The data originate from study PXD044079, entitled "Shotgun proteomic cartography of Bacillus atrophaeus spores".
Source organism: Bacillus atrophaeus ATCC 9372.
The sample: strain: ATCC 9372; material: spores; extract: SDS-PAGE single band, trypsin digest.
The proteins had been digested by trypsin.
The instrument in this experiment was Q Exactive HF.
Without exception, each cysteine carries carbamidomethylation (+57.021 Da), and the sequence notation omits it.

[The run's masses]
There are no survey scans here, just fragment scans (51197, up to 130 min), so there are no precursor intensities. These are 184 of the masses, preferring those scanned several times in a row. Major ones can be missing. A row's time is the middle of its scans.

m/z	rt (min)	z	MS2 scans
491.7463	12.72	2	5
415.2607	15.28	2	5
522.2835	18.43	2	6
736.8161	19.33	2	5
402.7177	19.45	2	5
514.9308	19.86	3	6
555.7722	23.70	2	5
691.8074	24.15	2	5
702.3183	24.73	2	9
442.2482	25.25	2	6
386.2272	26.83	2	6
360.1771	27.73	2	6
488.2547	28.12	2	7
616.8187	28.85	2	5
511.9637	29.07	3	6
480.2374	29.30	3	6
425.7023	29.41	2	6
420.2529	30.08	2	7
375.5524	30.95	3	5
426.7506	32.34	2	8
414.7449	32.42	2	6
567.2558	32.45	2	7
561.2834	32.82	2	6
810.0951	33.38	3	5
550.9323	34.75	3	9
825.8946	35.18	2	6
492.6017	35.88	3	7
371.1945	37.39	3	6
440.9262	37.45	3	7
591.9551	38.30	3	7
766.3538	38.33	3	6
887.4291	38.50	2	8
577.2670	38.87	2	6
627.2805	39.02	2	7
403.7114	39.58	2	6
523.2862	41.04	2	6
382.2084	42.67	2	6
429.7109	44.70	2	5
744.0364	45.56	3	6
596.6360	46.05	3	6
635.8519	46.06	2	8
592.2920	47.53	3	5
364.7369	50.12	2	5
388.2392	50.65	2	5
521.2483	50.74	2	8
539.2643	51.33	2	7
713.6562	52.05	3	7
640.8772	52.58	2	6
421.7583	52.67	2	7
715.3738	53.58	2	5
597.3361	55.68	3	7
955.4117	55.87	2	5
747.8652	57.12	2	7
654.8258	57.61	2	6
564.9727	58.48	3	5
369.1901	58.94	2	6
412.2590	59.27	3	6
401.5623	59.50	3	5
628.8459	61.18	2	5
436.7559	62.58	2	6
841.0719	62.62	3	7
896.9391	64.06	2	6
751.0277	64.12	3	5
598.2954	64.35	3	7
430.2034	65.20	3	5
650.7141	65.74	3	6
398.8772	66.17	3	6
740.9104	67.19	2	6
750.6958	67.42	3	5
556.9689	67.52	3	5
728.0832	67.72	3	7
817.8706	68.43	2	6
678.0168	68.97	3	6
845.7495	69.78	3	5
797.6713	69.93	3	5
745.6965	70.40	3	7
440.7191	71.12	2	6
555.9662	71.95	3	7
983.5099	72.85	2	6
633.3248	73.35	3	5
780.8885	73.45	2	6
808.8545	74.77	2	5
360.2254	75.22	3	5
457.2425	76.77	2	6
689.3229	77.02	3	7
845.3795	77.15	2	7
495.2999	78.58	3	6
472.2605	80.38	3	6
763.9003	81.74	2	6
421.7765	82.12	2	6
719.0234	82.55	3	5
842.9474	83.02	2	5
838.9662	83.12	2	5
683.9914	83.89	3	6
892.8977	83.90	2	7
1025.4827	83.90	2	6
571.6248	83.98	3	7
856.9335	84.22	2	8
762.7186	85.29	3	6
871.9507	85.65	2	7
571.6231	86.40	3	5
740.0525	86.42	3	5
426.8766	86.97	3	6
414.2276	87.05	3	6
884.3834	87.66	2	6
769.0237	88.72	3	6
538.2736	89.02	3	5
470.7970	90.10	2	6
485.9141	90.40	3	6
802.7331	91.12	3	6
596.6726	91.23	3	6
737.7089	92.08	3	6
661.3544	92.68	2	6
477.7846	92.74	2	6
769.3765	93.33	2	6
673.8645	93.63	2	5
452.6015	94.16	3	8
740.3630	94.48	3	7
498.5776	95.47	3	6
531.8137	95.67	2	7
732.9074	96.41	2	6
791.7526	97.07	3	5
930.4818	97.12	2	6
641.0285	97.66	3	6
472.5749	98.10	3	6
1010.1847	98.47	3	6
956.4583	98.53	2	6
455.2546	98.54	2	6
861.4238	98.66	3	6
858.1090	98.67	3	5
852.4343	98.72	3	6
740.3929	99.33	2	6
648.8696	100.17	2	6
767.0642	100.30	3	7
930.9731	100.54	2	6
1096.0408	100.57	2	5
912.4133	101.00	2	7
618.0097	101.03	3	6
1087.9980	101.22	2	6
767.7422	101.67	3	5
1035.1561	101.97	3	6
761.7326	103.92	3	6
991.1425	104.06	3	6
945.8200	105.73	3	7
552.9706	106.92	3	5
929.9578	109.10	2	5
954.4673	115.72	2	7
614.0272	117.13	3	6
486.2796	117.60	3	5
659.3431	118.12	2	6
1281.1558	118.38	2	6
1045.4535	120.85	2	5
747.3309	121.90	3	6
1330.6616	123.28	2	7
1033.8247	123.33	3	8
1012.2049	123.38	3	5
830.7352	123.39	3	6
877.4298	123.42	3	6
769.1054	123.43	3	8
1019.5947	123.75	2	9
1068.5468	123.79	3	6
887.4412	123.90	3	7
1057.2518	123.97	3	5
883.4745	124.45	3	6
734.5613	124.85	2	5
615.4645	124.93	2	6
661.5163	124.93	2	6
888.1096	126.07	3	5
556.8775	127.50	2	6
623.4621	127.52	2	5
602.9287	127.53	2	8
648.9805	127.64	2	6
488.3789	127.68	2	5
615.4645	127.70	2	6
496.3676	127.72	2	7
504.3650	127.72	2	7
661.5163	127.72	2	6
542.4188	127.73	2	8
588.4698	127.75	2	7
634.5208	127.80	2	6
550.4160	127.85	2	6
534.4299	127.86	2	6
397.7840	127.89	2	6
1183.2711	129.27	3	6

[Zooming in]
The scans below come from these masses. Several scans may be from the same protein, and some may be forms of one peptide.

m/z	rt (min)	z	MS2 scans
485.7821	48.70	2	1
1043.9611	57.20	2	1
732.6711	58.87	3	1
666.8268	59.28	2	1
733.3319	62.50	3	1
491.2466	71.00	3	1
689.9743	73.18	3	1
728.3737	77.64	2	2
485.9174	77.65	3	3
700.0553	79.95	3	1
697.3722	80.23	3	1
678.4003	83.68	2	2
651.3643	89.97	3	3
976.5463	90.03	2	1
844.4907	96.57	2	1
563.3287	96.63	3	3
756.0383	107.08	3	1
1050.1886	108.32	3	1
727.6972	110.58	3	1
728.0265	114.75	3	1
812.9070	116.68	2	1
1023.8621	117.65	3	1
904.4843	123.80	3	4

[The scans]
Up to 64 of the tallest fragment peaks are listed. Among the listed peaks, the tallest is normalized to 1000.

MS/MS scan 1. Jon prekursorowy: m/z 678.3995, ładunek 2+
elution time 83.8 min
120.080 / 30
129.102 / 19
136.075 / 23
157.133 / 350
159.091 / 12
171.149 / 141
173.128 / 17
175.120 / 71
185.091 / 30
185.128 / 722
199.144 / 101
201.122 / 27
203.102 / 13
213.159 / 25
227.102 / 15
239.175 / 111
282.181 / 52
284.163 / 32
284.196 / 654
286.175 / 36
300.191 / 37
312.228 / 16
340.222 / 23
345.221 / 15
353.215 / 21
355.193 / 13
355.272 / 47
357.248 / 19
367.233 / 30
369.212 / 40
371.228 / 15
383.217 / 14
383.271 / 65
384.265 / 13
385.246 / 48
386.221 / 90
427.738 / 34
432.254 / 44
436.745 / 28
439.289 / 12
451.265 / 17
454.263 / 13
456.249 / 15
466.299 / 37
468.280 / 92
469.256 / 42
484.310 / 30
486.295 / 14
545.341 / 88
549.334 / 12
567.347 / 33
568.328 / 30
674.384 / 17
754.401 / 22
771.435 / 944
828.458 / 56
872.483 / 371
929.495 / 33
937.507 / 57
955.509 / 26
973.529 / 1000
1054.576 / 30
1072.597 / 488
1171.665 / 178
Peak assignments:
- 175.120: y1 +R
- 345.221: y3 +AV
- 432.254: y4 +S
- 545.341: y5 +I
- 674.384: y6 +E
- 771.435: y7 +P
- 386.221: y7²⁺
- 872.483: y8 +T
- 436.745: y8²⁺
- 973.529: y9 +T
- 1072.597: y10 +V
- 1171.665: y11 +V
- 185.128: b2 +AI
- 284.196: b3 +V
- 484.310: b5 +VT
- 754.401: y7-NH3
- 427.738: y8-H2O²⁺
- 466.299: b5-H2O
- 567.347: b6-H2O
- 157.133: a2
- 171.149: internal VV-CO
- 173.128: internal VT-CO
- 185.091: internal TT-H2O
- 199.144: internal VV
- 201.122: internal VT
- 203.102: internal TT
- 213.159: internal IV
- 227.102: internal PE
- 282.181: internal VVT-H2O
- 300.191: internal VVT
- 312.228: internal IVV
- 371.228: internal ISAV
Putative peptide: AIVVTTPEISAVR
Confidence in the match: high, 99%
Alternative assignments: nothing close
Protein: Septum site-determining protein MinD (BATR1942_11760, A0ABN3ZBF1)

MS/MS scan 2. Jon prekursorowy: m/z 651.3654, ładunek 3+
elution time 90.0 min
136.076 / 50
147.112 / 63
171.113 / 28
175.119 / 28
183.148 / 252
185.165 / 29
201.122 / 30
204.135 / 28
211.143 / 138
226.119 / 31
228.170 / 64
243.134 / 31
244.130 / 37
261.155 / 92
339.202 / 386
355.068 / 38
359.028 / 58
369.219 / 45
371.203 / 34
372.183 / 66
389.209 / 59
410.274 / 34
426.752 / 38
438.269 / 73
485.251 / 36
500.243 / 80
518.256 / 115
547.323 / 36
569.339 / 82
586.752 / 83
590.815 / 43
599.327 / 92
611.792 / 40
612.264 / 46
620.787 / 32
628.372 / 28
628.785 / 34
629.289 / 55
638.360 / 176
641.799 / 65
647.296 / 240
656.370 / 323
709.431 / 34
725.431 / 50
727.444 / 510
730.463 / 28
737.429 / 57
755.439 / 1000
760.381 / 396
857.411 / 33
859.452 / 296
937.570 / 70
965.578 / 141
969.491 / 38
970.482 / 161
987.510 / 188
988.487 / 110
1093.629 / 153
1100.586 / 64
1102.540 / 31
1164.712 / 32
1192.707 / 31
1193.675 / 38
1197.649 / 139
Peak assignments:
- 147.112: y1 +K
- 261.155: y2 +N
- 389.209: y3 +Q
- 518.256: y4 +E
- 647.296: y5 +E
- 760.381: y6 +L
- 859.452: y7 +V
- 987.510: y8 +Q
- 1100.586: y9 +L
- 1197.649: y10 +P
- 599.327: y10²⁺
- 569.339: b5
- 656.370: b6 +S
- 755.439: b7 +V
- 426.752: b8²⁺ +P
- 965.578: b9 +L
- 1093.629: b10 +Q
- 547.323: b10²⁺
- 1192.707: b11 +V
- 244.130: y2-NH3
- 371.203: y3-H2O
- 372.183: y3-NH3
- 500.243: y4-H2O
- 629.289: y5-H2O
- 969.491: y8-H2O
- 970.482: y8-NH3
- 485.251: y8-H2O²⁺
- 590.815: y10-NH3²⁺
- 638.360: b6-H2O
- 737.429: b7-H2O
- 369.219: b7-H2O²⁺
- 628.372: a6
- 727.444: a7
- 1164.712: a11
- 171.113: internal LG
- 183.148: internal PL-CO
- 211.143: internal PL
- 243.134: internal LE
- 339.202: internal PLQ
- 438.269: internal VPLQ
Putative peptide: RILGESVPLQVLEEQNK
Confidence in the match: high, 99%
Alternative assignments: nothing close
Protein: Septum site-determining protein MinD (BATR1942_11760, A0ABN3ZBF1)

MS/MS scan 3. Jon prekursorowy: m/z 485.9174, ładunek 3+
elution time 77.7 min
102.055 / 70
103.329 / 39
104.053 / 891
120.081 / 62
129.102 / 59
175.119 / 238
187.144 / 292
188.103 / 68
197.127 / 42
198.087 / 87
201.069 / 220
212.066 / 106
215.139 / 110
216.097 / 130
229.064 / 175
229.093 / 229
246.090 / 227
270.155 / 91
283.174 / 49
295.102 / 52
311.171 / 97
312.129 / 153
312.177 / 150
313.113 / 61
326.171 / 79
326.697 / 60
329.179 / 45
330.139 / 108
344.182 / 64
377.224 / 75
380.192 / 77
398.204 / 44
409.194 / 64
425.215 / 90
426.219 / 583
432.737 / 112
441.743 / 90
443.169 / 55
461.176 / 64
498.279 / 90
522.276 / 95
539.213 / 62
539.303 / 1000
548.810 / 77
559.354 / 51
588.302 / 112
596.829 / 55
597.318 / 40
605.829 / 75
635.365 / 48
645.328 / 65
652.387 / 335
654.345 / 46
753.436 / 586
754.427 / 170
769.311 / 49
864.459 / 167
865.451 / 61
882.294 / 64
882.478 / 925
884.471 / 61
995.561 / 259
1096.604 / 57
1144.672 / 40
Peak assignments:
- 175.119: y1 +R
- 312.177: y2 +H
- 426.219: y3 +N
- 539.303: y4 +L
- 270.155: y4²⁺
- 652.387: y5 +I
- 326.697: y5²⁺
- 753.436: y6 +T
- 377.224: y6²⁺
- 882.478: y7 +E
- 441.743: y7²⁺
- 995.561: y8 +I
- 498.279: y8²⁺
- 1096.604: y9 +T
- 548.810: y9²⁺
- 605.829: y10²⁺ +N
- 246.090: b2 +MN
- 461.176: b4 +NT
- 409.194: y3-NH3
- 522.276: y4-NH3
- 635.365: y5-NH3
- 864.459: y7-H2O
- 865.451: y7-NH3
- 432.737: y7-H2O²⁺
- 596.829: y10-H2O²⁺
- 597.318: y10-NH3²⁺
- 229.064: b2-NH3
- 443.169: b4-H2O
- 187.144: internal TI-CO
- 188.103: internal NT-CO
- 197.127: internal TI-H2O
- 198.087: internal NT-H2O
- 215.139: internal TI
- 216.097: internal NT
- 229.093: internal NN
- 311.171: internal NTI-H2O
- 312.129: internal NNT-H2O
- 326.171: internal TIE-H2O
- 329.179: internal NTI
- 330.139: internal NNT
- 344.182: internal TIE
- 102.055: imm. E
- 104.053: imm. M
Putative peptide: MNNTIETILNHR
Confidence in the match: high, 99%
Alternative assignments: nothing close
Protein: NfrA (BATR1942_16965, A0ABM5M2L0)

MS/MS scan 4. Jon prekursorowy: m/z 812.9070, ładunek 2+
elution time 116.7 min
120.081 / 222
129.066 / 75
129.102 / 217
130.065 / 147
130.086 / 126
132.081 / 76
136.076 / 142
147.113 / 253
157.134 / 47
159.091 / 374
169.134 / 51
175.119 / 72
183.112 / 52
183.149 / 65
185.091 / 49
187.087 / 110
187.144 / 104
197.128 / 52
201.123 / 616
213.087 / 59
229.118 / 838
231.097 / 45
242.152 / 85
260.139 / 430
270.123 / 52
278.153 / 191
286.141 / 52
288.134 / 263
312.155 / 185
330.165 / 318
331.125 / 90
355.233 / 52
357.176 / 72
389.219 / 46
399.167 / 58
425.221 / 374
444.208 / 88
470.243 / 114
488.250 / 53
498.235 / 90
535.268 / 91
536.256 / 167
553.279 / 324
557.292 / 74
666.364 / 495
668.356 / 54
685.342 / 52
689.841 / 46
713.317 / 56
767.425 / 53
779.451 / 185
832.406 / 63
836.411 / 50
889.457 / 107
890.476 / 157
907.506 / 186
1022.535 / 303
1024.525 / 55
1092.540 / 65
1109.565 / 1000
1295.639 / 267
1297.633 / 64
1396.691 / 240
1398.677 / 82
Peak assignments:
- 147.113: y1 +K
- 278.153: y2 +M
- 425.221: y3 +F
- 553.279: y4 +Q
- 666.364: y5 +L
- 779.451: y6 +I
- 907.506: y7 +Q
- 1022.535: y8 +D
- 1109.565: y9 +S
- 1295.639: y10 +W
- 1396.691: y11 +T
- 229.118: b2 +VE
- 330.165: b3 +T
- 129.102: y1-H2O
- 130.086: y1-NH3
- 535.268: y4-H2O
- 536.256: y4-NH3
- 890.476: y7-NH3
- 1092.540: y9-NH3
- 689.841: y11-H2O²⁺
- 312.155: b3-H2O
- 498.235: b4-H2O
- 201.123: a2
- 213.087: internal ET-H2O
- 231.097: internal ET
- 242.152: internal QI
- 260.139: internal TW-CO
- 270.123: internal TW-H2O
- 288.134: internal TW
- 331.125: internal SDQ
- 355.233: internal QIL
- 357.176: internal DQI
- 389.219: internal LQF
- 444.208: internal SDQI
- 120.081: imm. F
- 159.091: imm. W
Putative peptide: VETWSDQILQFMK
Confidence in the match: high, 99%
Alternative assignments: nothing close
Protein: NfrA (BATR1942_16965, A0ABM5M2L0)

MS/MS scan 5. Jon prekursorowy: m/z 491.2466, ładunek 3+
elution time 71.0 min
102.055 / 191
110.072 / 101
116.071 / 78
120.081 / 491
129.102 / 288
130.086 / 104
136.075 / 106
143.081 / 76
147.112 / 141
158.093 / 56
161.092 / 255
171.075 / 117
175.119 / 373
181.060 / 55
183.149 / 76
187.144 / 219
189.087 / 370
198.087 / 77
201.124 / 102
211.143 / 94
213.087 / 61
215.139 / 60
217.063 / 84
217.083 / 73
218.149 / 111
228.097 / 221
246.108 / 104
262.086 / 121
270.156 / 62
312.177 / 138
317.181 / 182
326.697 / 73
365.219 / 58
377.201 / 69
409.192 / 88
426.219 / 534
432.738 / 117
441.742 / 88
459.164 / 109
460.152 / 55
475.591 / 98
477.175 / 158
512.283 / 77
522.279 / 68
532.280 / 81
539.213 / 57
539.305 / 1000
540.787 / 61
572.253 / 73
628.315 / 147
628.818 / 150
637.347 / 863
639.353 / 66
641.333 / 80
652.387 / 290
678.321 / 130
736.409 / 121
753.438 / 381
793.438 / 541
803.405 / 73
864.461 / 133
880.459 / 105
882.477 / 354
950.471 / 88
Relative to scan 3, the neutral mass is about 15.99 Da heavier. The peaks in common include that scan's y3, y4, y4²⁺, y5, y5²⁺, y6, y7 and y7²⁺. Shifted by that mass: that scan's b2 to 262.086, b4 to 477.175.
Peak assignments:
- 175.119: y1 +R
- 312.177: y2 +H
- 426.219: y3 +N
- 539.305: y4 +L
- 270.156: y4²⁺
- 652.387: y5 +I
- 326.697: y5²⁺
- 753.438: y6 +T
- 882.477: y7 +E
- 441.742: y7²⁺
- 262.086: b2 +M[+15.9949]N
- 477.175: b4 +NT
- 158.093: y1-NH3
- 409.192: y3-NH3
- 522.279: y4-NH3
- 736.409: y6-NH3
- 864.461: y7-H2O
- 432.738: y7-H2O²⁺
- 198.087: b2-CH4SO
- 459.164: b4-H2O
- 460.152: b4-NH3
- 572.253: b5-H2O
- 187.144: internal TI-CO
- 215.139: internal TI
- 102.055: imm. E
- 110.072: imm. H
Putative peptide: M[+15.9949]NNTIETILNHR
Confidence in the match: fairly high, 90%
Alternative assignments: nothing close
Protein: NfrA (BATR1942_16965, A0ABM5M2L0)

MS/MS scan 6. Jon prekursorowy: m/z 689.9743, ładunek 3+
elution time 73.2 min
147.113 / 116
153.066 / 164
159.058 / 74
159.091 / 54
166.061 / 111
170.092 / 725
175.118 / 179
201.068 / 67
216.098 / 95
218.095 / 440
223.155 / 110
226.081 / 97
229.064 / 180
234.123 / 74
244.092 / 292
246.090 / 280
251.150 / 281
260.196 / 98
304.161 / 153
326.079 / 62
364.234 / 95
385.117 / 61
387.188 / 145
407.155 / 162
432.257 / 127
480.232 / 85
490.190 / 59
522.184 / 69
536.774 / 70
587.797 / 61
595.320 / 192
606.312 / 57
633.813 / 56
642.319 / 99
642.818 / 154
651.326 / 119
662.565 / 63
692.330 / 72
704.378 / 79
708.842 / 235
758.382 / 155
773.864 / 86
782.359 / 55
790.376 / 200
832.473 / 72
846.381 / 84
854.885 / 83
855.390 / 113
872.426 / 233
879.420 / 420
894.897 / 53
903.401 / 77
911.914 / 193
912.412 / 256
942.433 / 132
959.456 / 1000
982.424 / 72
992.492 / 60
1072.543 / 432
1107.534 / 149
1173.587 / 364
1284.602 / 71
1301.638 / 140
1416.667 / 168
Peak assignments:
- 175.118: y1 +R
- 304.161: y2 +E
- 432.257: y3 +K
- 595.320: y4 +Y
- 758.382: y5 +Y
- 872.426: y6 +N
- 959.456: y7 +S
- 480.232: y7²⁺
- 1072.543: y8 +I
- 536.774: y8²⁺
- 1173.587: y9 +T
- 1301.638: y10 +Q
- 651.326: y10²⁺
- 1416.667: y11 +D
- 708.842: y11²⁺
- 790.376: y12²⁺ +Y
- 854.885: y13²⁺ +E
- 911.914: y14²⁺ +N
- 246.090: b2 +NM
- 855.390: y6-NH3
- 942.433: y7-NH3
- 642.319: y10-H2O²⁺
- 642.818: y10-NH3²⁺
- 846.381: y13-NH3²⁺
- 903.401: y14-NH3²⁺
- 229.064: b2-NH3
- 218.095: a2
- 216.098: internal NE-CO
- 226.081: internal NE-H2O
- 244.092: internal NE
- 407.155: internal NEY
- 522.184: internal NEYD
- 912.412: y14²⁺+i
Putative peptide: NMNEYDQTISNYYKER
Confidence in the match: high, 99%
Alternative assignments: nothing close
Protein: NfrA (BATR1942_16965, A0ABM5M2L0)

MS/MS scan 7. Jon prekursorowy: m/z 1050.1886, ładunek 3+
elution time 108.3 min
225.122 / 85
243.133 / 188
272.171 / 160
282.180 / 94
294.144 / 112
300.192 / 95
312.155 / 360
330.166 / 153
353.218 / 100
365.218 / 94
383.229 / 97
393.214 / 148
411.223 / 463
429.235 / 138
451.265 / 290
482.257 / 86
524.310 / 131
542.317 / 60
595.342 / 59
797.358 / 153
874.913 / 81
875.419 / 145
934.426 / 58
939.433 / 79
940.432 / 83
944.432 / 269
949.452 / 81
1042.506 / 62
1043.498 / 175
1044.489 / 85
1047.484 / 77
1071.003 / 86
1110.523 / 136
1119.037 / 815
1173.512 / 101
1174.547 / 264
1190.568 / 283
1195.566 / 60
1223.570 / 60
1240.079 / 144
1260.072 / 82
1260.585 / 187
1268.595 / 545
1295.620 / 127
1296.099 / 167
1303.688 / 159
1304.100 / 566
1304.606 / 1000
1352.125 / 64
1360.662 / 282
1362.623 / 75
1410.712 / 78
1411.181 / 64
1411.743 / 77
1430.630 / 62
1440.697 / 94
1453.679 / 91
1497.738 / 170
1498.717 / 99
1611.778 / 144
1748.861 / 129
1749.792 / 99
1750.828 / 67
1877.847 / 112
Peak assignments:
- 451.265: y3 +LYR
- 797.358: y6 +CAD
- 944.432: y7 +F
- 1043.498: y8 +V
- 1190.568: y9 +F
- 1440.697: y11 +HL
- 1497.738: y12 +G
- 1611.778: y13 +N
- 1748.861: y14 +H
- 874.913: y14²⁺
- 1877.847: y15 +E
- 939.433: y15²⁺
- 1119.037: y18²⁺ +PYV
- 1240.079: y20²⁺ +NQ
- 1268.595: y21²⁺ +G
- 1304.100: y22²⁺ +A
- 1360.662: y23²⁺ +L
- 1453.679: y25²⁺ +SV
- 243.133: b2 +EL
- 330.166: b3 +S
- 429.235: b4 +V
- 542.317: b5 +L
- 1110.523: y18-NH3²⁺
- 1174.547: y19-NH3²⁺
- 1260.072: y21-NH3²⁺
- 1295.620: y22-NH3²⁺
- 1352.125: y23-NH3²⁺
- 225.122: b2-H2O
- 312.155: b3-H2O
- 411.223: b4-H2O
- 524.310: b5-H2O
- 595.342: b6-H2O
- 1044.489: precursor-NH3³⁺
- 282.180: internal LSV-H2O
- 300.192: internal LSV
- 875.419: y14²⁺+i
- 1304.606: y22²⁺+i
Putative peptide: ELSVLAGNQPYVEHNGHLFVFCADLYR
Confidence in the match: fairly high, 90%
Alternative assignments: nothing close
Protein: NfrA (BATR1942_16965, A0ABM5M2L0)

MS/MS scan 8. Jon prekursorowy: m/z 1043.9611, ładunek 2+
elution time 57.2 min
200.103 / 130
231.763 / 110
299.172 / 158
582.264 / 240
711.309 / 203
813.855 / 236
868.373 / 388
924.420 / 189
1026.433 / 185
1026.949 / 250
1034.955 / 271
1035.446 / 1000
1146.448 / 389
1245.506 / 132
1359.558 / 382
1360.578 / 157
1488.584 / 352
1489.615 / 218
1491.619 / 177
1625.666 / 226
Peak assignments:
- 868.373: y7
- 1146.448: y9 +YD
- 1245.506: y10 +V
- 1359.558: y11 +N
- 1488.584: y12 +E
- 1625.666: y13 +H
- 200.103: b2 +QA
- 299.172: b3 +V
- 582.264: b5-NH3
- 711.309: b6-NH3
- 924.420: b8-NH3
- 1034.955: precursor-H2O²⁺
- 1035.446: precursor-NH3²⁺
Putative peptide: QAVYHENVYDSSEENFR
Confidence in the match: fairly high, 90%
Alternative assignments: nothing close
Protein: NfrA (BATR1942_16965, A0ABM5M2L0)

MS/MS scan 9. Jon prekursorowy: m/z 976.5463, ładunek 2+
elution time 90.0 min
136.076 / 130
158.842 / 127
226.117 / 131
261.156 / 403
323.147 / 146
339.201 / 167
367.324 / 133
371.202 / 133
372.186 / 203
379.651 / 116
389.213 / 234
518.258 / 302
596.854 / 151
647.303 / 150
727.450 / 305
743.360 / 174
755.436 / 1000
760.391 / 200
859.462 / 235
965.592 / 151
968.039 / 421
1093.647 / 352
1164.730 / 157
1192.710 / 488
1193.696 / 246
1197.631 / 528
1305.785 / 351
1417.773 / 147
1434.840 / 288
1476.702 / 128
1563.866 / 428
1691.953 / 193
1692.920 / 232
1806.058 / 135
The same neutral mass as scan 2, at another charge and at about the same time. The peaks in common include scan 2's b11, y2, y3, y4, y5, y6, y7 and y10.
Peak assignments:
- 261.156: y2 +NK
- 389.213: y3 +Q
- 518.258: y4 +E
- 647.303: y5 +E
- 760.391: y6 +L
- 859.462: y7 +V
- 1197.631: y10 +PLQ
- 755.436: b7
- 965.592: b9 +PL
- 1093.647: b10 +Q
- 1192.710: b11 +V
- 596.854: b11²⁺
- 1305.785: b12 +L
- 1434.840: b13 +E
- 1563.866: b14 +E
- 1691.953: b15 +Q
- 372.186: y3-NH3
- 743.360: y6-NH3
- 727.450: a7
- 968.039: precursor-NH3²⁺
- 339.201: internal PLQ
Putative peptide: RILGESVPLQVLEEQNK
Confidence in the match: high, 99%
Alternative assignments: nothing close
Protein: Septum site-determining protein MinD (BATR1942_11760, A0ABN3ZBF1)

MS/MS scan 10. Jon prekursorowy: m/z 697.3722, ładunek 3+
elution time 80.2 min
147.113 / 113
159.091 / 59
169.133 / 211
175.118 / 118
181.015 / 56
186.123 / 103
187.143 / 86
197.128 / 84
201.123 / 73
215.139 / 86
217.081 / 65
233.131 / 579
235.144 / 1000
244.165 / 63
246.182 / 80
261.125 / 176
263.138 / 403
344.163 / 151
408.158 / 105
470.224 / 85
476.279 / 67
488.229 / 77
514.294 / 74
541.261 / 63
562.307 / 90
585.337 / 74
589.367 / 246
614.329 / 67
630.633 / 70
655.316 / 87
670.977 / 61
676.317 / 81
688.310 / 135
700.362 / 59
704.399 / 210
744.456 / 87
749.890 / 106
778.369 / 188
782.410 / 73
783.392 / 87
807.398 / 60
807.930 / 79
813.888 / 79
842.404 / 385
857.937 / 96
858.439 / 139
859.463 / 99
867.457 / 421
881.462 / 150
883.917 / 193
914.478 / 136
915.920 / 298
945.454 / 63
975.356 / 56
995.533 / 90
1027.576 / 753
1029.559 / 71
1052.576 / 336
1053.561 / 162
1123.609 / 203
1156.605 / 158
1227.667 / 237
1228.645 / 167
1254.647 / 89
Peak assignments:
- 147.113: y1 +K
- 246.182: y2 +V
- 744.456: y6
- 1027.576: y9 +PAD
- 514.294: y9²⁺
- 1156.605: y10 +E
- 1227.667: y11 +A
- 614.329: y11²⁺
- 857.937: y16²⁺
- 914.478: y17²⁺ +L
- 263.138: b2 +YV
- 235.144: a2
- 858.439: y16²⁺+i
Putative peptide: YVLTDTGLAEPADQKELVK
Confidence in the match: fairly high, 90%
Alternative assignments: nothing close
Protein: Factor required for cytochrome c synthesis (BATR1942_09450, A0ABM5LYL7)
Probable second peptide in the scan: M[+15.9949]LM[+15.9949]GAGDEMAGKYDLTSLR/3 at m/z 697.66, with y1 175.118, b2 261.125, b3 408.158, y4 476.279, y5 589.367, y7 867.457, y9 1052.576, y10 1123.609, y11 1254.647

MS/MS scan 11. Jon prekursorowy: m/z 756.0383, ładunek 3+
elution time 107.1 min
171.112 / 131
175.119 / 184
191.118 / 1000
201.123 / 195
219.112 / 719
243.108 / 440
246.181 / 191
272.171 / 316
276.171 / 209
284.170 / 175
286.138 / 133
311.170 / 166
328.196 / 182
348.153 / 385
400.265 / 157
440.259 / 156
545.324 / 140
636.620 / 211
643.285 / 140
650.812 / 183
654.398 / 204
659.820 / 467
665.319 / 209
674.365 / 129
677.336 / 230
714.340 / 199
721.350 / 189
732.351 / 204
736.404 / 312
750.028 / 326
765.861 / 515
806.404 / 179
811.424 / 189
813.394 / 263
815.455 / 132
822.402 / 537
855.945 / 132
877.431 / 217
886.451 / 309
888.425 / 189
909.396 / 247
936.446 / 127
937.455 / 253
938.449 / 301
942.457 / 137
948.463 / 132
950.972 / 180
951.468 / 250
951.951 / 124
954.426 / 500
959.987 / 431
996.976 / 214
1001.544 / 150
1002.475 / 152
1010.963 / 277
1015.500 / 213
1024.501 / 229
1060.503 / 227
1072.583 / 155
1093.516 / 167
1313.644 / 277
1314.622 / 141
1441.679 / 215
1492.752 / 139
Peak assignments: -
Putative peptide: no confident match

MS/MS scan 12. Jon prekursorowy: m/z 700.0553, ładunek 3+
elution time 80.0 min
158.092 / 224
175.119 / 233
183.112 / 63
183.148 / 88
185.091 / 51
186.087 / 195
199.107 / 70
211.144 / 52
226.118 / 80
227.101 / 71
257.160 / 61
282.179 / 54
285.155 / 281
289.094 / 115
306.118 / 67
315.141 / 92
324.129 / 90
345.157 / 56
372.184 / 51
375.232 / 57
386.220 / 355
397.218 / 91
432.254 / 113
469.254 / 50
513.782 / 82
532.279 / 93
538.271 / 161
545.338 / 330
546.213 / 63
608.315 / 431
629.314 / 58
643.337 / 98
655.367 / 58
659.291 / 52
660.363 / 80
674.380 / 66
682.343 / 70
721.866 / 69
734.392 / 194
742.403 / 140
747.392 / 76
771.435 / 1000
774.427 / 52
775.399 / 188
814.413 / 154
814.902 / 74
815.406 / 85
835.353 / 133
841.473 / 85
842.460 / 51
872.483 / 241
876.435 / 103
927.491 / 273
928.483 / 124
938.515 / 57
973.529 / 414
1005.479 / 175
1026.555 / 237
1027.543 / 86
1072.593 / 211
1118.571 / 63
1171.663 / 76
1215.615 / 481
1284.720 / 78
Relative to scan 1, the neutral mass is about 742.36 Da heavier. Recurring here: scan 1's y5, y6, y7, y7²⁺, y8, y9, y10 and y11. Moved by the same mass: that scan's b2 to 927.491 (b10 here), b3 to 1026.555 (b11 here).
Peak assignments:
- 175.119: y1 +R
- 432.254: y4 +SAV
- 545.338: y5 +I
- 674.380: y6 +E
- 771.435: y7 +P
- 386.220: y7²⁺
- 872.483: y8 +T
- 973.529: y9 +T
- 1072.593: y10 +V
- 1171.663: y11 +V
- 186.087: b2 +NA
- 285.155: b3 +V
- 372.184: b4 +S
- 814.413: b9
- 927.491: b10 +I
- 1026.555: b11 +V
- 513.782: b11²⁺
- 655.367: b14-H2O²⁺
- 158.092: a2
- 257.160: a3
- 199.107: internal TP
- 227.101: internal PE
Putative peptide: NAVSGADKAIVVTTPEISAVR
Confidence in the match: high, 99%
Alternative assignments: nothing close
Protein: Septum site-determining protein MinD (BATR1942_11760, A0ABN3ZBF1)

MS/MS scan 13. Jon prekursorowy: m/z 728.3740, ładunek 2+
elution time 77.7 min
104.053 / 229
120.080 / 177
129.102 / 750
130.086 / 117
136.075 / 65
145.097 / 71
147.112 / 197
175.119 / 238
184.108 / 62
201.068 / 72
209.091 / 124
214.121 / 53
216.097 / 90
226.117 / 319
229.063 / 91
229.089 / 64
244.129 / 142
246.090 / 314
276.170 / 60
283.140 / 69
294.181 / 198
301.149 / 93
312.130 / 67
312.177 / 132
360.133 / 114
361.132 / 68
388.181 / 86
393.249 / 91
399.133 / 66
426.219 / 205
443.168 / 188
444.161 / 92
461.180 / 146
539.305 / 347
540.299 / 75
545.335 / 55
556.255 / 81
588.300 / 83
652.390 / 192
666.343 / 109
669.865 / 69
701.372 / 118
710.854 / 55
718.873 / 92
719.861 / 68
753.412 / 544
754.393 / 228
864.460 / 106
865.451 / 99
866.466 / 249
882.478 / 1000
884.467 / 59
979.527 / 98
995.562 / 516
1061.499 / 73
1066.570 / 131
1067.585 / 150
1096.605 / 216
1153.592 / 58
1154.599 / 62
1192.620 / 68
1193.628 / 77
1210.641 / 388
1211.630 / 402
Same neutral mass as scan 3, at another charge and at about the same time. Recurring here: scan 3's y1, y2, y3, y4, y5, y7, y8 and y9.
Peak assignments:
- 175.119: y1 +R
- 312.177: y2 +H
- 426.219: y3 +N
- 539.305: y4 +L
- 652.390: y5 +I
- 882.478: y7 +ET
- 995.562: y8 +I
- 1096.605: y9 +T
- 1210.641: y10 +N
- 246.090: b2 +MN
- 360.133: b3 +N
- 461.180: b4 +T
- 864.460: y7-H2O
- 865.451: y7-NH3
- 540.299: y9-NH3²⁺
- 1193.628: y10-NH3
- 229.063: b2-NH3
- 443.168: b4-H2O
- 556.255: b5-H2O
- 719.861: precursor-NH3²⁺
- 216.097: internal NT
- 104.053: imm. M
Putative peptide: MNNTIETILNHR
Confidence in the match: high, 99%
Alternative assignments: nothing close
Protein: NfrA (BATR1942_16965, A0ABM5M2L0)
Probable second peptide in the scan: DKGSSLISGTDVFK/2 at m/z 727.38, with y1 147.112, b2 244.129, y2 294.181, b3 301.149, b4 388.181, y3 393.249, b6 588.300, y6 666.343, y8 866.466, y10 1066.570

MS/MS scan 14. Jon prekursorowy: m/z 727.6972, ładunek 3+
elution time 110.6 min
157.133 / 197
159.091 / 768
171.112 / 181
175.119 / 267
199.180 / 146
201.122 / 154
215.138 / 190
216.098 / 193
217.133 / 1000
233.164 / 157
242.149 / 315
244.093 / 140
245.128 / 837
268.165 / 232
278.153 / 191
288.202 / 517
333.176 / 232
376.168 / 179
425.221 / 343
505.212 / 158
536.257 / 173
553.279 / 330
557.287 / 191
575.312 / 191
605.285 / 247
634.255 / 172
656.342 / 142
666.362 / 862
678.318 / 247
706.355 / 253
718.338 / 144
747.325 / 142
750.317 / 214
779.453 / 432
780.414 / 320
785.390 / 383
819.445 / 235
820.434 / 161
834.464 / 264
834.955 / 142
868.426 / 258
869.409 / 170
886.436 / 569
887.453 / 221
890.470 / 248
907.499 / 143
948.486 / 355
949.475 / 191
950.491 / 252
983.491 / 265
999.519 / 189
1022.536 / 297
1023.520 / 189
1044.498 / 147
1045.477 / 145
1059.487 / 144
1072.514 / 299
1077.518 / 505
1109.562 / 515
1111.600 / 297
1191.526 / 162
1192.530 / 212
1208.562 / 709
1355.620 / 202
Compared with scan 4, the neutral mass is about 556.27 Da heavier. Recurring here: that scan's y2, y3, y4, y5, y6, y7, y8 and y9. Shifted by that mass: scan 4's b2 to 785.390 (b7 here), b3 to 886.436 (b8 here).
Peak assignments:
- 278.153: y2 +MK
- 425.221: y3 +F
- 553.279: y4 +Q
- 666.362: y5 +L
- 779.453: y6 +I
- 907.499: y7 +Q
- 1022.536: y8 +D
- 1109.562: y9 +S
- 983.491: y16²⁺
- 216.098: b2 +TN
- 656.342: b6
- 785.390: b7 +E
- 886.436: b8 +T
- 1072.514: b9 +W
- 536.257: y4-NH3
- 890.470: y7-NH3
- 868.426: b8-H2O
- 869.409: b8-NH3
- 242.149: internal QI
- 244.093: internal DQ
- 159.091: imm. W
Putative peptide: TNGQRVETWSDQILQFMK
Confidence in the match: high, 99%
Alternative assignments: nothing close
Protein: NfrA (BATR1942_16965, A0ABM5M2L0)

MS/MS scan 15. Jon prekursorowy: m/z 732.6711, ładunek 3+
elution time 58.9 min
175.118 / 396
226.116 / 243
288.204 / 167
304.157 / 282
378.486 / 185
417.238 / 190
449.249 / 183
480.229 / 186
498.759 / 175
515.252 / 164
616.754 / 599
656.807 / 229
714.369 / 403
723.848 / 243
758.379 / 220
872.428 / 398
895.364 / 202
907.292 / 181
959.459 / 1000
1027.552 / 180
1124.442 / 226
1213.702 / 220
Compared with scan 6, the neutral mass is about 128.09 Da heavier. Shared peaks include scan 6's y1, y2, y5, y6, y7 and y7²⁺.
Peak assignments:
- 175.118: y1 +R
- 304.157: y2 +E
- 758.379: y5 +YYK
- 872.428: y6 +N
- 959.459: y7 +S
- 480.229: y7²⁺
- 895.364: b7
- 1124.442: b9 +QT
- 226.116: b2-NH3
Putative peptide: KNMNEYDQTISNYYKER
Confidence in the match: fairly high, 90%
Alternative assignments: nothing close
Protein: NfrA (BATR1942_16965, A0ABM5M2L0)

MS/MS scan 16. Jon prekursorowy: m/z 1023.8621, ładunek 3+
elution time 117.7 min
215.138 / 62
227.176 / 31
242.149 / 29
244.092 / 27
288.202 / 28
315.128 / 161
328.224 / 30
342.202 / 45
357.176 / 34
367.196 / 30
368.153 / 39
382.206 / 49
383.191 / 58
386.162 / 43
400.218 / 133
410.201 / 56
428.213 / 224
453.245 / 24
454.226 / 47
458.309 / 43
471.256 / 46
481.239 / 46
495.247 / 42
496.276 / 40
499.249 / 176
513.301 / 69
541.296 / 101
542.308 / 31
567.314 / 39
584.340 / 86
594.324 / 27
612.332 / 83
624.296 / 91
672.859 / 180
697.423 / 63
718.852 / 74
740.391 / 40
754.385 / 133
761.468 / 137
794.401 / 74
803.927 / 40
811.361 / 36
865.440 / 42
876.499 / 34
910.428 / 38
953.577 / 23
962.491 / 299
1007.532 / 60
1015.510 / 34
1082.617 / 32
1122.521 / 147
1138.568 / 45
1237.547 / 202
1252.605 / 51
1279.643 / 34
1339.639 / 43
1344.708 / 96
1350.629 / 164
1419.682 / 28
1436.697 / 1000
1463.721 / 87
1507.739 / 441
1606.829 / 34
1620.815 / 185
Peak assignments:
- 367.196: y3 +GYK
- 624.296: y5 +EQ
- 794.401: y7 +GI
- 865.440: y8 +A
- 962.491: y9 +P
- 1122.521: y10 +C
- 1237.547: y11 +D
- 1350.629: y12 +I
- 1463.721: y13 +I
- 215.138: b2 +TL
- 328.224: b3 +I
- 584.340: b5 +QQ
- 697.423: b6 +L
- 953.577: b8 +KQ
- 1082.617: b9 +E
- 1344.708: b11 +FD
- 672.859: b11²⁺
- 754.385: b12²⁺ +Y
- 1606.829: b13 +V
- 803.927: b13²⁺
- 1138.568: b19²⁺
- 1419.682: y24-NH3²⁺
- 567.314: b5-NH3
- 1279.643: b22-NH3²⁺
- 242.149: internal AGI
- 315.128: internal EQG
- 342.202: internal IID
- 428.213: internal GIEQ
Putative peptide: TLIQQLKQEFDYVIIDCPAGIEQGYK
Confidence in the match: high, 99%
Alternative assignments: nothing close
Protein: Septum site-determining protein MinD (BATR1942_11760, A0ABN3ZBF1)

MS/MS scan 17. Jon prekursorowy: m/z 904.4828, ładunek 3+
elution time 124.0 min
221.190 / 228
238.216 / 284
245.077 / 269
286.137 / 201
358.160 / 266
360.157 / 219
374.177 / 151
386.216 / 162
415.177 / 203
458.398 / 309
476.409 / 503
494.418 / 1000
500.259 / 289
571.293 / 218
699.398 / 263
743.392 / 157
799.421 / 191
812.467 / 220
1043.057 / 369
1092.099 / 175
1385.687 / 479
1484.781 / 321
Peak assignments: -
Putative peptide: no confident match

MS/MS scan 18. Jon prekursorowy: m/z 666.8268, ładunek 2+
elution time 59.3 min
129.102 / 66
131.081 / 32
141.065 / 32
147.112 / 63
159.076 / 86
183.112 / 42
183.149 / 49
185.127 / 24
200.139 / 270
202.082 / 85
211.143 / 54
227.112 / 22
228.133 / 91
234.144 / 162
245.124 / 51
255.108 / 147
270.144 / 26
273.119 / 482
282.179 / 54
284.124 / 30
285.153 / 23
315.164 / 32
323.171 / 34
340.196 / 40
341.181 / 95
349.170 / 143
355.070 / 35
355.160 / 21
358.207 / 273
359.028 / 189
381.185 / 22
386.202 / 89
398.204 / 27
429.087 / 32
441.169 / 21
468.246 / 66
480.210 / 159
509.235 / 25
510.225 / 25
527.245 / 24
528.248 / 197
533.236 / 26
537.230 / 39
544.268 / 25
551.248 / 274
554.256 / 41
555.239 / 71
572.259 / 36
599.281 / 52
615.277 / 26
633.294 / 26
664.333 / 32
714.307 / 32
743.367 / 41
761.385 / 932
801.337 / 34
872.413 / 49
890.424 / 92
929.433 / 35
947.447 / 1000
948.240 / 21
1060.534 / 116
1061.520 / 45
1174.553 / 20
Peak assignments:
- 147.112: y1 +K
- 234.144: y2 +S
- 349.170: y3 +D
- 480.210: y4 +M
- 551.248: y5 +A
- 664.333: y6 +I
- 761.385: y7 +P
- 890.424: y8 +E
- 947.447: y9 +G
- 1060.534: y10 +I
- 159.076: b2 +AS
- 273.119: b3 +N
- 386.202: b4 +I
- 129.102: y1-H2O
- 533.236: y5-H2O
- 743.367: y7-H2O
- 872.413: y8-H2O
- 929.433: y9-H2O
- 141.065: b2-H2O
- 255.108: b3-H2O
- 554.256: b6-H2O
- 555.239: b6-NH3
- 131.081: a2
- 245.124: a3
- 358.207: a4
- 183.149: internal PI-CO
- 185.127: internal IA
- 200.139: internal NI-CO
- 202.082: internal SN
- 211.143: internal PI
- 228.133: internal NI
- 282.179: internal PIA
- 284.124: internal GEP
- 285.153: internal NIG
- 315.164: internal SNI
- 528.248: internal PIAMD
- 615.277: internal PIAMDS
Putative peptide: ASNIGEPIAMDSK
Confidence in the match: high, 99%
Alternative assignments: nothing close
Protein: Septum site-determining protein MinD (BATR1942_11760, A0ABN3ZBF1)

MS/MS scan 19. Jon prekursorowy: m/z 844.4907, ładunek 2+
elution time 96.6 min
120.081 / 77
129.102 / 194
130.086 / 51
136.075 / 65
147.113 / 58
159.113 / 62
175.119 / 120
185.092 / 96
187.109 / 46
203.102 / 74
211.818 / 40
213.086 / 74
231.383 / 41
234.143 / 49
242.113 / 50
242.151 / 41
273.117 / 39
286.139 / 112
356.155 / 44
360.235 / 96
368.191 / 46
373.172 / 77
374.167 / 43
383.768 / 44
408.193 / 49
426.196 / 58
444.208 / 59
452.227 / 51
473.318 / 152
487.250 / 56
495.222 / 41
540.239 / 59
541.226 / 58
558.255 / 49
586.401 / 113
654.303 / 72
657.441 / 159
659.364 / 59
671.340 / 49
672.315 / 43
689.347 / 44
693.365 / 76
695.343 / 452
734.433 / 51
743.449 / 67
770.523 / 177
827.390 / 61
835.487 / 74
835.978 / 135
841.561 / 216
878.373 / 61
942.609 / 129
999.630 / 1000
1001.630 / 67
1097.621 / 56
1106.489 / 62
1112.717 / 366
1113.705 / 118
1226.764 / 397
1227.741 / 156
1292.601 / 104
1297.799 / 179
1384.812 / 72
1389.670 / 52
Peak assignments:
- 175.119: y1 +R
- 360.235: y3 +GK
- 473.318: y4 +L
- 586.401: y5 +I
- 657.441: y6 +A
- 770.523: y7 +L
- 841.561: y8 +A
- 942.609: y9 +T
- 999.630: y10 +G
- 1112.717: y11 +L
- 1226.764: y12 +N
- 1297.799: y13 +A
- 203.102: b2 +TT
- 689.347: b7
- 734.433: y15-H2O²⁺
- 185.092: b2-H2O
- 286.139: b3-H2O
- 373.172: b4-H2O
- 444.208: b5-H2O
- 558.255: b6-H2O
- 671.340: b7-H2O
- 672.315: b7-NH3
- 835.487: precursor-H2O²⁺
- 835.978: precursor-NH3²⁺
- 273.117: internal SAN
- 374.167: internal TSAN
Putative peptide: TTTSANLGTALAILGKR
Confidence in the match: high, 99%
Alternative assignments: nothing close
Protein: Septum site-determining protein MinD (BATR1942_11760, A0ABN3ZBF1)

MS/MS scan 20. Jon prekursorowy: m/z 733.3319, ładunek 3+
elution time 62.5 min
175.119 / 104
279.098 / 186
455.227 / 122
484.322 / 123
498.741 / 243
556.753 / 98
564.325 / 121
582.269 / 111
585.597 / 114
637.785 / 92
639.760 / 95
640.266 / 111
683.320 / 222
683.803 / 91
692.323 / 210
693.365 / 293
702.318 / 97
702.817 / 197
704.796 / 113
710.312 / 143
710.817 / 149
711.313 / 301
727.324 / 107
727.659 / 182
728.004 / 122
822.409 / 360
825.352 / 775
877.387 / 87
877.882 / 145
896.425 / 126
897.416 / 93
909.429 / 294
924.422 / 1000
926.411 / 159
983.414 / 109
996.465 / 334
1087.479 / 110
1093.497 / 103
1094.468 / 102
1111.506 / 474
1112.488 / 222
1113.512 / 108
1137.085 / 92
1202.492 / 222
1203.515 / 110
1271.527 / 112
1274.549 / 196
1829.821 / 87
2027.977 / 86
Peak assignments:
- 564.325: y4
- 693.365: y5 +E
- 822.409: y6 +E
- 909.429: y7 +S
- 455.227: y7²⁺
- 996.465: y8 +S
- 498.741: y8²⁺
- 1111.506: y9 +D
- 1274.549: y10 +Y
- 637.785: y10²⁺
- 877.387: y14²⁺
- 582.269: b5
- 711.313: b6 +E
- 825.352: b7 +N
- 924.422: b8 +V
- 1087.479: b9 +Y
- 1202.492: b10 +D
- 1093.497: y9-H2O
- 1094.468: y9-NH3
- 1271.527: b11-H2O
- 896.425: a8
- 727.324: precursor-H2O³⁺
- 727.659: precursor-NH3³⁺
- 279.098: internal YD
- 877.882: y14²⁺+i
Putative peptide: [-17.0265]-QAVYHENVYDSSEENFRK
Confidence in the match: high, 99%
Alternative assignments: nothing close
Protein: NfrA (BATR1942_16965, A0ABM5M2L0)

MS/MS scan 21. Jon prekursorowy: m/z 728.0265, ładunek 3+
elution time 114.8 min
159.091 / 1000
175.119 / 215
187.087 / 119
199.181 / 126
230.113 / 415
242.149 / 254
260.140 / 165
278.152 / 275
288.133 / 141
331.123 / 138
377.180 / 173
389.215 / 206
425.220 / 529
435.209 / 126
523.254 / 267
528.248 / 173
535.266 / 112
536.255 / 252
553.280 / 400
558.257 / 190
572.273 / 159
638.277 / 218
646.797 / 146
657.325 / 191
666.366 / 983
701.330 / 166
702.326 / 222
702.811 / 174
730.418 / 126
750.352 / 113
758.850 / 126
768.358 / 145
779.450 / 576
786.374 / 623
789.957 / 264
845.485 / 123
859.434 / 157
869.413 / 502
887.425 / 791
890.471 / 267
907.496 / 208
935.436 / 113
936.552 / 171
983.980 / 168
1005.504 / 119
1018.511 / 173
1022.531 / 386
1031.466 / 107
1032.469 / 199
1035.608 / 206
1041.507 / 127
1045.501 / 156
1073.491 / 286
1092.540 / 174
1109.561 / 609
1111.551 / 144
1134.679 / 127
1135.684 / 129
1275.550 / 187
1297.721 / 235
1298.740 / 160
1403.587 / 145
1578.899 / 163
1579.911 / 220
Relative to scan 14, this peptide measures about 0.99 Da heavier. Recurring here: scan 14's y2, y3, y4, y5, y6, y7, y8 and y9. Moved by the same mass: scan 14's b6 to 657.325, b7 to 786.374, b8 to 887.425, b9 to 1073.491.
Peak assignments:
- 278.152: y2 +MK
- 425.220: y3 +F
- 553.280: y4 +Q
- 666.366: y5 +L
- 779.450: y6 +I
- 907.496: y7 +Q
- 1022.531: y8 +D
- 1109.561: y9 +S
- 558.257: b5
- 657.325: b6 +V
- 786.374: b7 +E
- 887.425: b8 +T
- 1073.491: b9 +W
- 1275.550: b11 +SD
- 638.277: b11²⁺
- 702.326: b12²⁺ +Q
- 758.850: b13²⁺ +I
- 260.140: y2-H2O
- 535.266: y4-H2O
- 536.255: y4-NH3
- 890.471: y7-NH3
- 1005.504: y8-NH3
- 1092.540: y9-NH3
- 768.358: b7-H2O
- 869.413: b8-H2O
- 435.209: b8-H2O²⁺
- 528.248: b9-H2O²⁺
- 750.352: b13-NH3²⁺
- 1045.501: a9
- 242.149: internal QI
- 288.133: internal TW
- 331.123: internal SDQ
- 389.215: internal LQF
- 159.091: imm. W
Putative peptide: TN[+0.9840]GQRVETWSDQILQFMK
Confidence in the match: medium, 70%
Alternative assignments: TNGQ[+0.9840]RVETWSDQILQFMK [very low, 25%]
Same sequence; the site is what is uncertain.
Protein: NfrA (BATR1942_16965, A0ABM5M2L0)

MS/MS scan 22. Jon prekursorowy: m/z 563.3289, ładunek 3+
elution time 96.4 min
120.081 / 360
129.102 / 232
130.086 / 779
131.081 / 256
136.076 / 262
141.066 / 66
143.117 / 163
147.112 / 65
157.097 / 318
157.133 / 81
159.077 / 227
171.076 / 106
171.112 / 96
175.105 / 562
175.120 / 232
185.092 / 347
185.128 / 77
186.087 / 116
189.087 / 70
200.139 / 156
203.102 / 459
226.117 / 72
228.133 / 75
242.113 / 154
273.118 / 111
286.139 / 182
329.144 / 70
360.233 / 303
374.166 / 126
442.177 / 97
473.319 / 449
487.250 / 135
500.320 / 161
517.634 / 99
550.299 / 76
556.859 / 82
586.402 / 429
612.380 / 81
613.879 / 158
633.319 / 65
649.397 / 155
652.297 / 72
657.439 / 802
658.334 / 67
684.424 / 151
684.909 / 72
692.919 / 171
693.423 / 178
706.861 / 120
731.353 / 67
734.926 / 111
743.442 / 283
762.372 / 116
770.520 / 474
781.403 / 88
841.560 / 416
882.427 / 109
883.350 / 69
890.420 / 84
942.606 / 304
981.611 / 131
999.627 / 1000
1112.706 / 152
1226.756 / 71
The same neutral mass as scan 19, in a different charge state and at about the same time. Shared peaks include that scan's y5, y6, y7, y8, y9, y10, y11 and y12.
Peak assignments:
- 175.120: y1 +R
- 360.233: y3 +GK
- 473.319: y4 +L
- 586.402: y5 +I
- 657.439: y6 +A
- 770.520: y7 +L
- 841.560: y8 +A
- 942.606: y9 +T
- 999.627: y10 +G
- 500.320: y10²⁺
- 1112.706: y11 +L
- 556.859: y11²⁺
- 1226.756: y12 +N
- 613.879: y12²⁺
- 649.397: y13²⁺ +A
- 692.919: y14²⁺ +S
- 743.442: y15²⁺ +T
- 203.102: b2 +TT
- 981.611: y10-H2O
- 734.926: y15-NH3²⁺
- 185.092: b2-H2O
- 286.139: b3-H2O
- 175.105: a2
- 131.081: internal SA-CO
- 141.066: internal SA-H2O
- 143.117: internal LG-CO
- 157.133: internal AL-CO
- 159.077: internal SA
- 171.076: internal TS-H2O
- 171.112: internal LG
- 185.128: internal AL
- 186.087: internal AN
- 189.087: internal TS
- 200.139: internal NL-CO
- 228.133: internal NL
- 273.118: internal SAN
- 374.166: internal TSAN
- 693.423: y14²⁺+i
Putative peptide: TTTSANLGTALAILGKR
Confidence in the match: high, 99%
Alternative assignments: nothing close
Protein: Septum site-determining protein MinD (BATR1942_11760, A0ABN3ZBF1)

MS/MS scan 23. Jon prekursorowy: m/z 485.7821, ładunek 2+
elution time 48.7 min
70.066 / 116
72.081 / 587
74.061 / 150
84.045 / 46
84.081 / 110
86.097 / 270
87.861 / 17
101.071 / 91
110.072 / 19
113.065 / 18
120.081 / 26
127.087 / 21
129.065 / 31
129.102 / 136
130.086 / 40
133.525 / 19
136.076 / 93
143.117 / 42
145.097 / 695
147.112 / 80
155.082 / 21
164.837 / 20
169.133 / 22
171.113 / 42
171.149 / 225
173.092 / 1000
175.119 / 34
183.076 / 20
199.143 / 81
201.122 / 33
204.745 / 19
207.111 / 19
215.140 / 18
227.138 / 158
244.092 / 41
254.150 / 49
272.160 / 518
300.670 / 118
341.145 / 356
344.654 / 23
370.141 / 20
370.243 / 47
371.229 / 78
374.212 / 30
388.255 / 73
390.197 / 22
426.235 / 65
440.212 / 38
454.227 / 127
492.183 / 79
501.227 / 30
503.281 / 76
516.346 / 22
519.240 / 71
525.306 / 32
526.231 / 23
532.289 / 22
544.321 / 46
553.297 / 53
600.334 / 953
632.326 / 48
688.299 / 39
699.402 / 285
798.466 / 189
Peak assignments:
- 147.112: y1 +K
- 388.255: y3 +QI
- 503.281: y4 +D
- 600.334: y5 +P
- 300.670: y5²⁺
- 699.402: y6 +V
- 798.466: y7 +V
- 173.092: b2 +TA
- 272.160: b3 +V
- 371.229: b4 +V
- 129.102: y1-H2O
- 130.086: y1-NH3
- 370.243: y3-H2O
- 155.082: b2-H2O
- 254.150: b3-H2O
- 74.061: a1
- 145.097: a2
- 143.117: internal AV-CO
- 171.113: internal AV
- 171.149: internal VV-CO
- 199.143: internal VV
- 244.092: internal DQ
- 341.145: internal PDQ
- 440.212: internal VPDQ
- 454.227: internal PDQI
- 70.066: imm. P
- 72.081: imm. V
- 84.045: imm. Q-NH3
- 84.081: imm. K-NH3
- 86.097: imm. L/I
- 101.071: imm. Q
Putative peptide: TAVVPDQIK
Confidence in the match: high, 99%
Alternative assignments: nothing close
Protein: Septum site-determining protein MinD (BATR1942_11760, A0ABN3ZBF1)

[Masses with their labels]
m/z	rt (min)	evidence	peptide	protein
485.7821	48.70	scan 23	TAVVPDQIK	Septum site-determining protein MinD (A0ABN3ZBF1)
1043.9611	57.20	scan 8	QAVYHENVYDSSEENFR	NfrA (A0ABM5M2L0)
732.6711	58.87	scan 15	KNMNEYDQTISNYYKER	NfrA (A0ABM5M2L0)
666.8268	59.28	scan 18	ASNIGEPIAMDSK	Septum site-determining protein MinD (A0ABN3ZBF1)
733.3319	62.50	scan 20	[-17.0265]-QAVYHENVYDSSEENFRK	NfrA (A0ABM5M2L0)
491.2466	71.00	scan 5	M[+15.9949]NNTIETILNHR	NfrA (A0ABM5M2L0)
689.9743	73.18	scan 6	NMNEYDQTISNYYKER	NfrA (A0ABM5M2L0)
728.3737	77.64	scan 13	MNNTIETILNHR	NfrA (A0ABM5M2L0)
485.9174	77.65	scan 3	MNNTIETILNHR	NfrA (A0ABM5M2L0)
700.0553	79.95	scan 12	NAVSGADKAIVVTTPEISAVR	Septum site-determining protein MinD (A0ABN3ZBF1)
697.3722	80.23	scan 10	YVLTDTGLAEPADQKELVK	Factor required for cytochrome c synthesis (A0ABM5LYL7)
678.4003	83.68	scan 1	AIVVTTPEISAVR	Septum site-determining protein MinD (A0ABN3ZBF1)
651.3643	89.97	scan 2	RILGESVPLQVLEEQNK	Septum site-determining protein MinD (A0ABN3ZBF1)
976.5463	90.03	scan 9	RILGESVPLQVLEEQNK	Septum site-determining protein MinD (A0ABN3ZBF1)
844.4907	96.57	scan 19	TTTSANLGTALAILGKR	Septum site-determining protein MinD (A0ABN3ZBF1)
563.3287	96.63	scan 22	TTTSANLGTALAILGKR	Septum site-determining protein MinD (A0ABN3ZBF1)
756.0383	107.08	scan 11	unassigned	-
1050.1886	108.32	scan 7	ELSVLAGNQPYVEHNGHLFVFCADLYR	NfrA (A0ABM5M2L0)
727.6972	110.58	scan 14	TNGQRVETWSDQILQFMK	NfrA (A0ABM5M2L0)
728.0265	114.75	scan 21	TN[+0.9840]GQRVETWSDQILQFMK (site uncertain)	NfrA (A0ABM5M2L0)
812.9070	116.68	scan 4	VETWSDQILQFMK	NfrA (A0ABM5M2L0)
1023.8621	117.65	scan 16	TLIQQLKQEFDYVIIDCPAGIEQGYK	Septum site-determining protein MinD (A0ABN3ZBF1)
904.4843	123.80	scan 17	unassigned	-

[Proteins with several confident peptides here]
- Scans 1, 2, 9, 12, 16, 18, 19, 22 and 23: 7 peptides of Septum site-determining protein MinD (BATR1942_11760, A0ABN3ZBF1). These scans cover residues 17-33, 96-151, 213-225 and 238-254 of its 268 residues.
- Scans 3, 4, 5, 6, 7, 8, 13, 14, 15, 20 and 21: 8 peptides of NfrA (BATR1942_16965, A0ABM5M2L0). These scans cover residues 1-12, 59-85 and 179-230 of its 249 residues.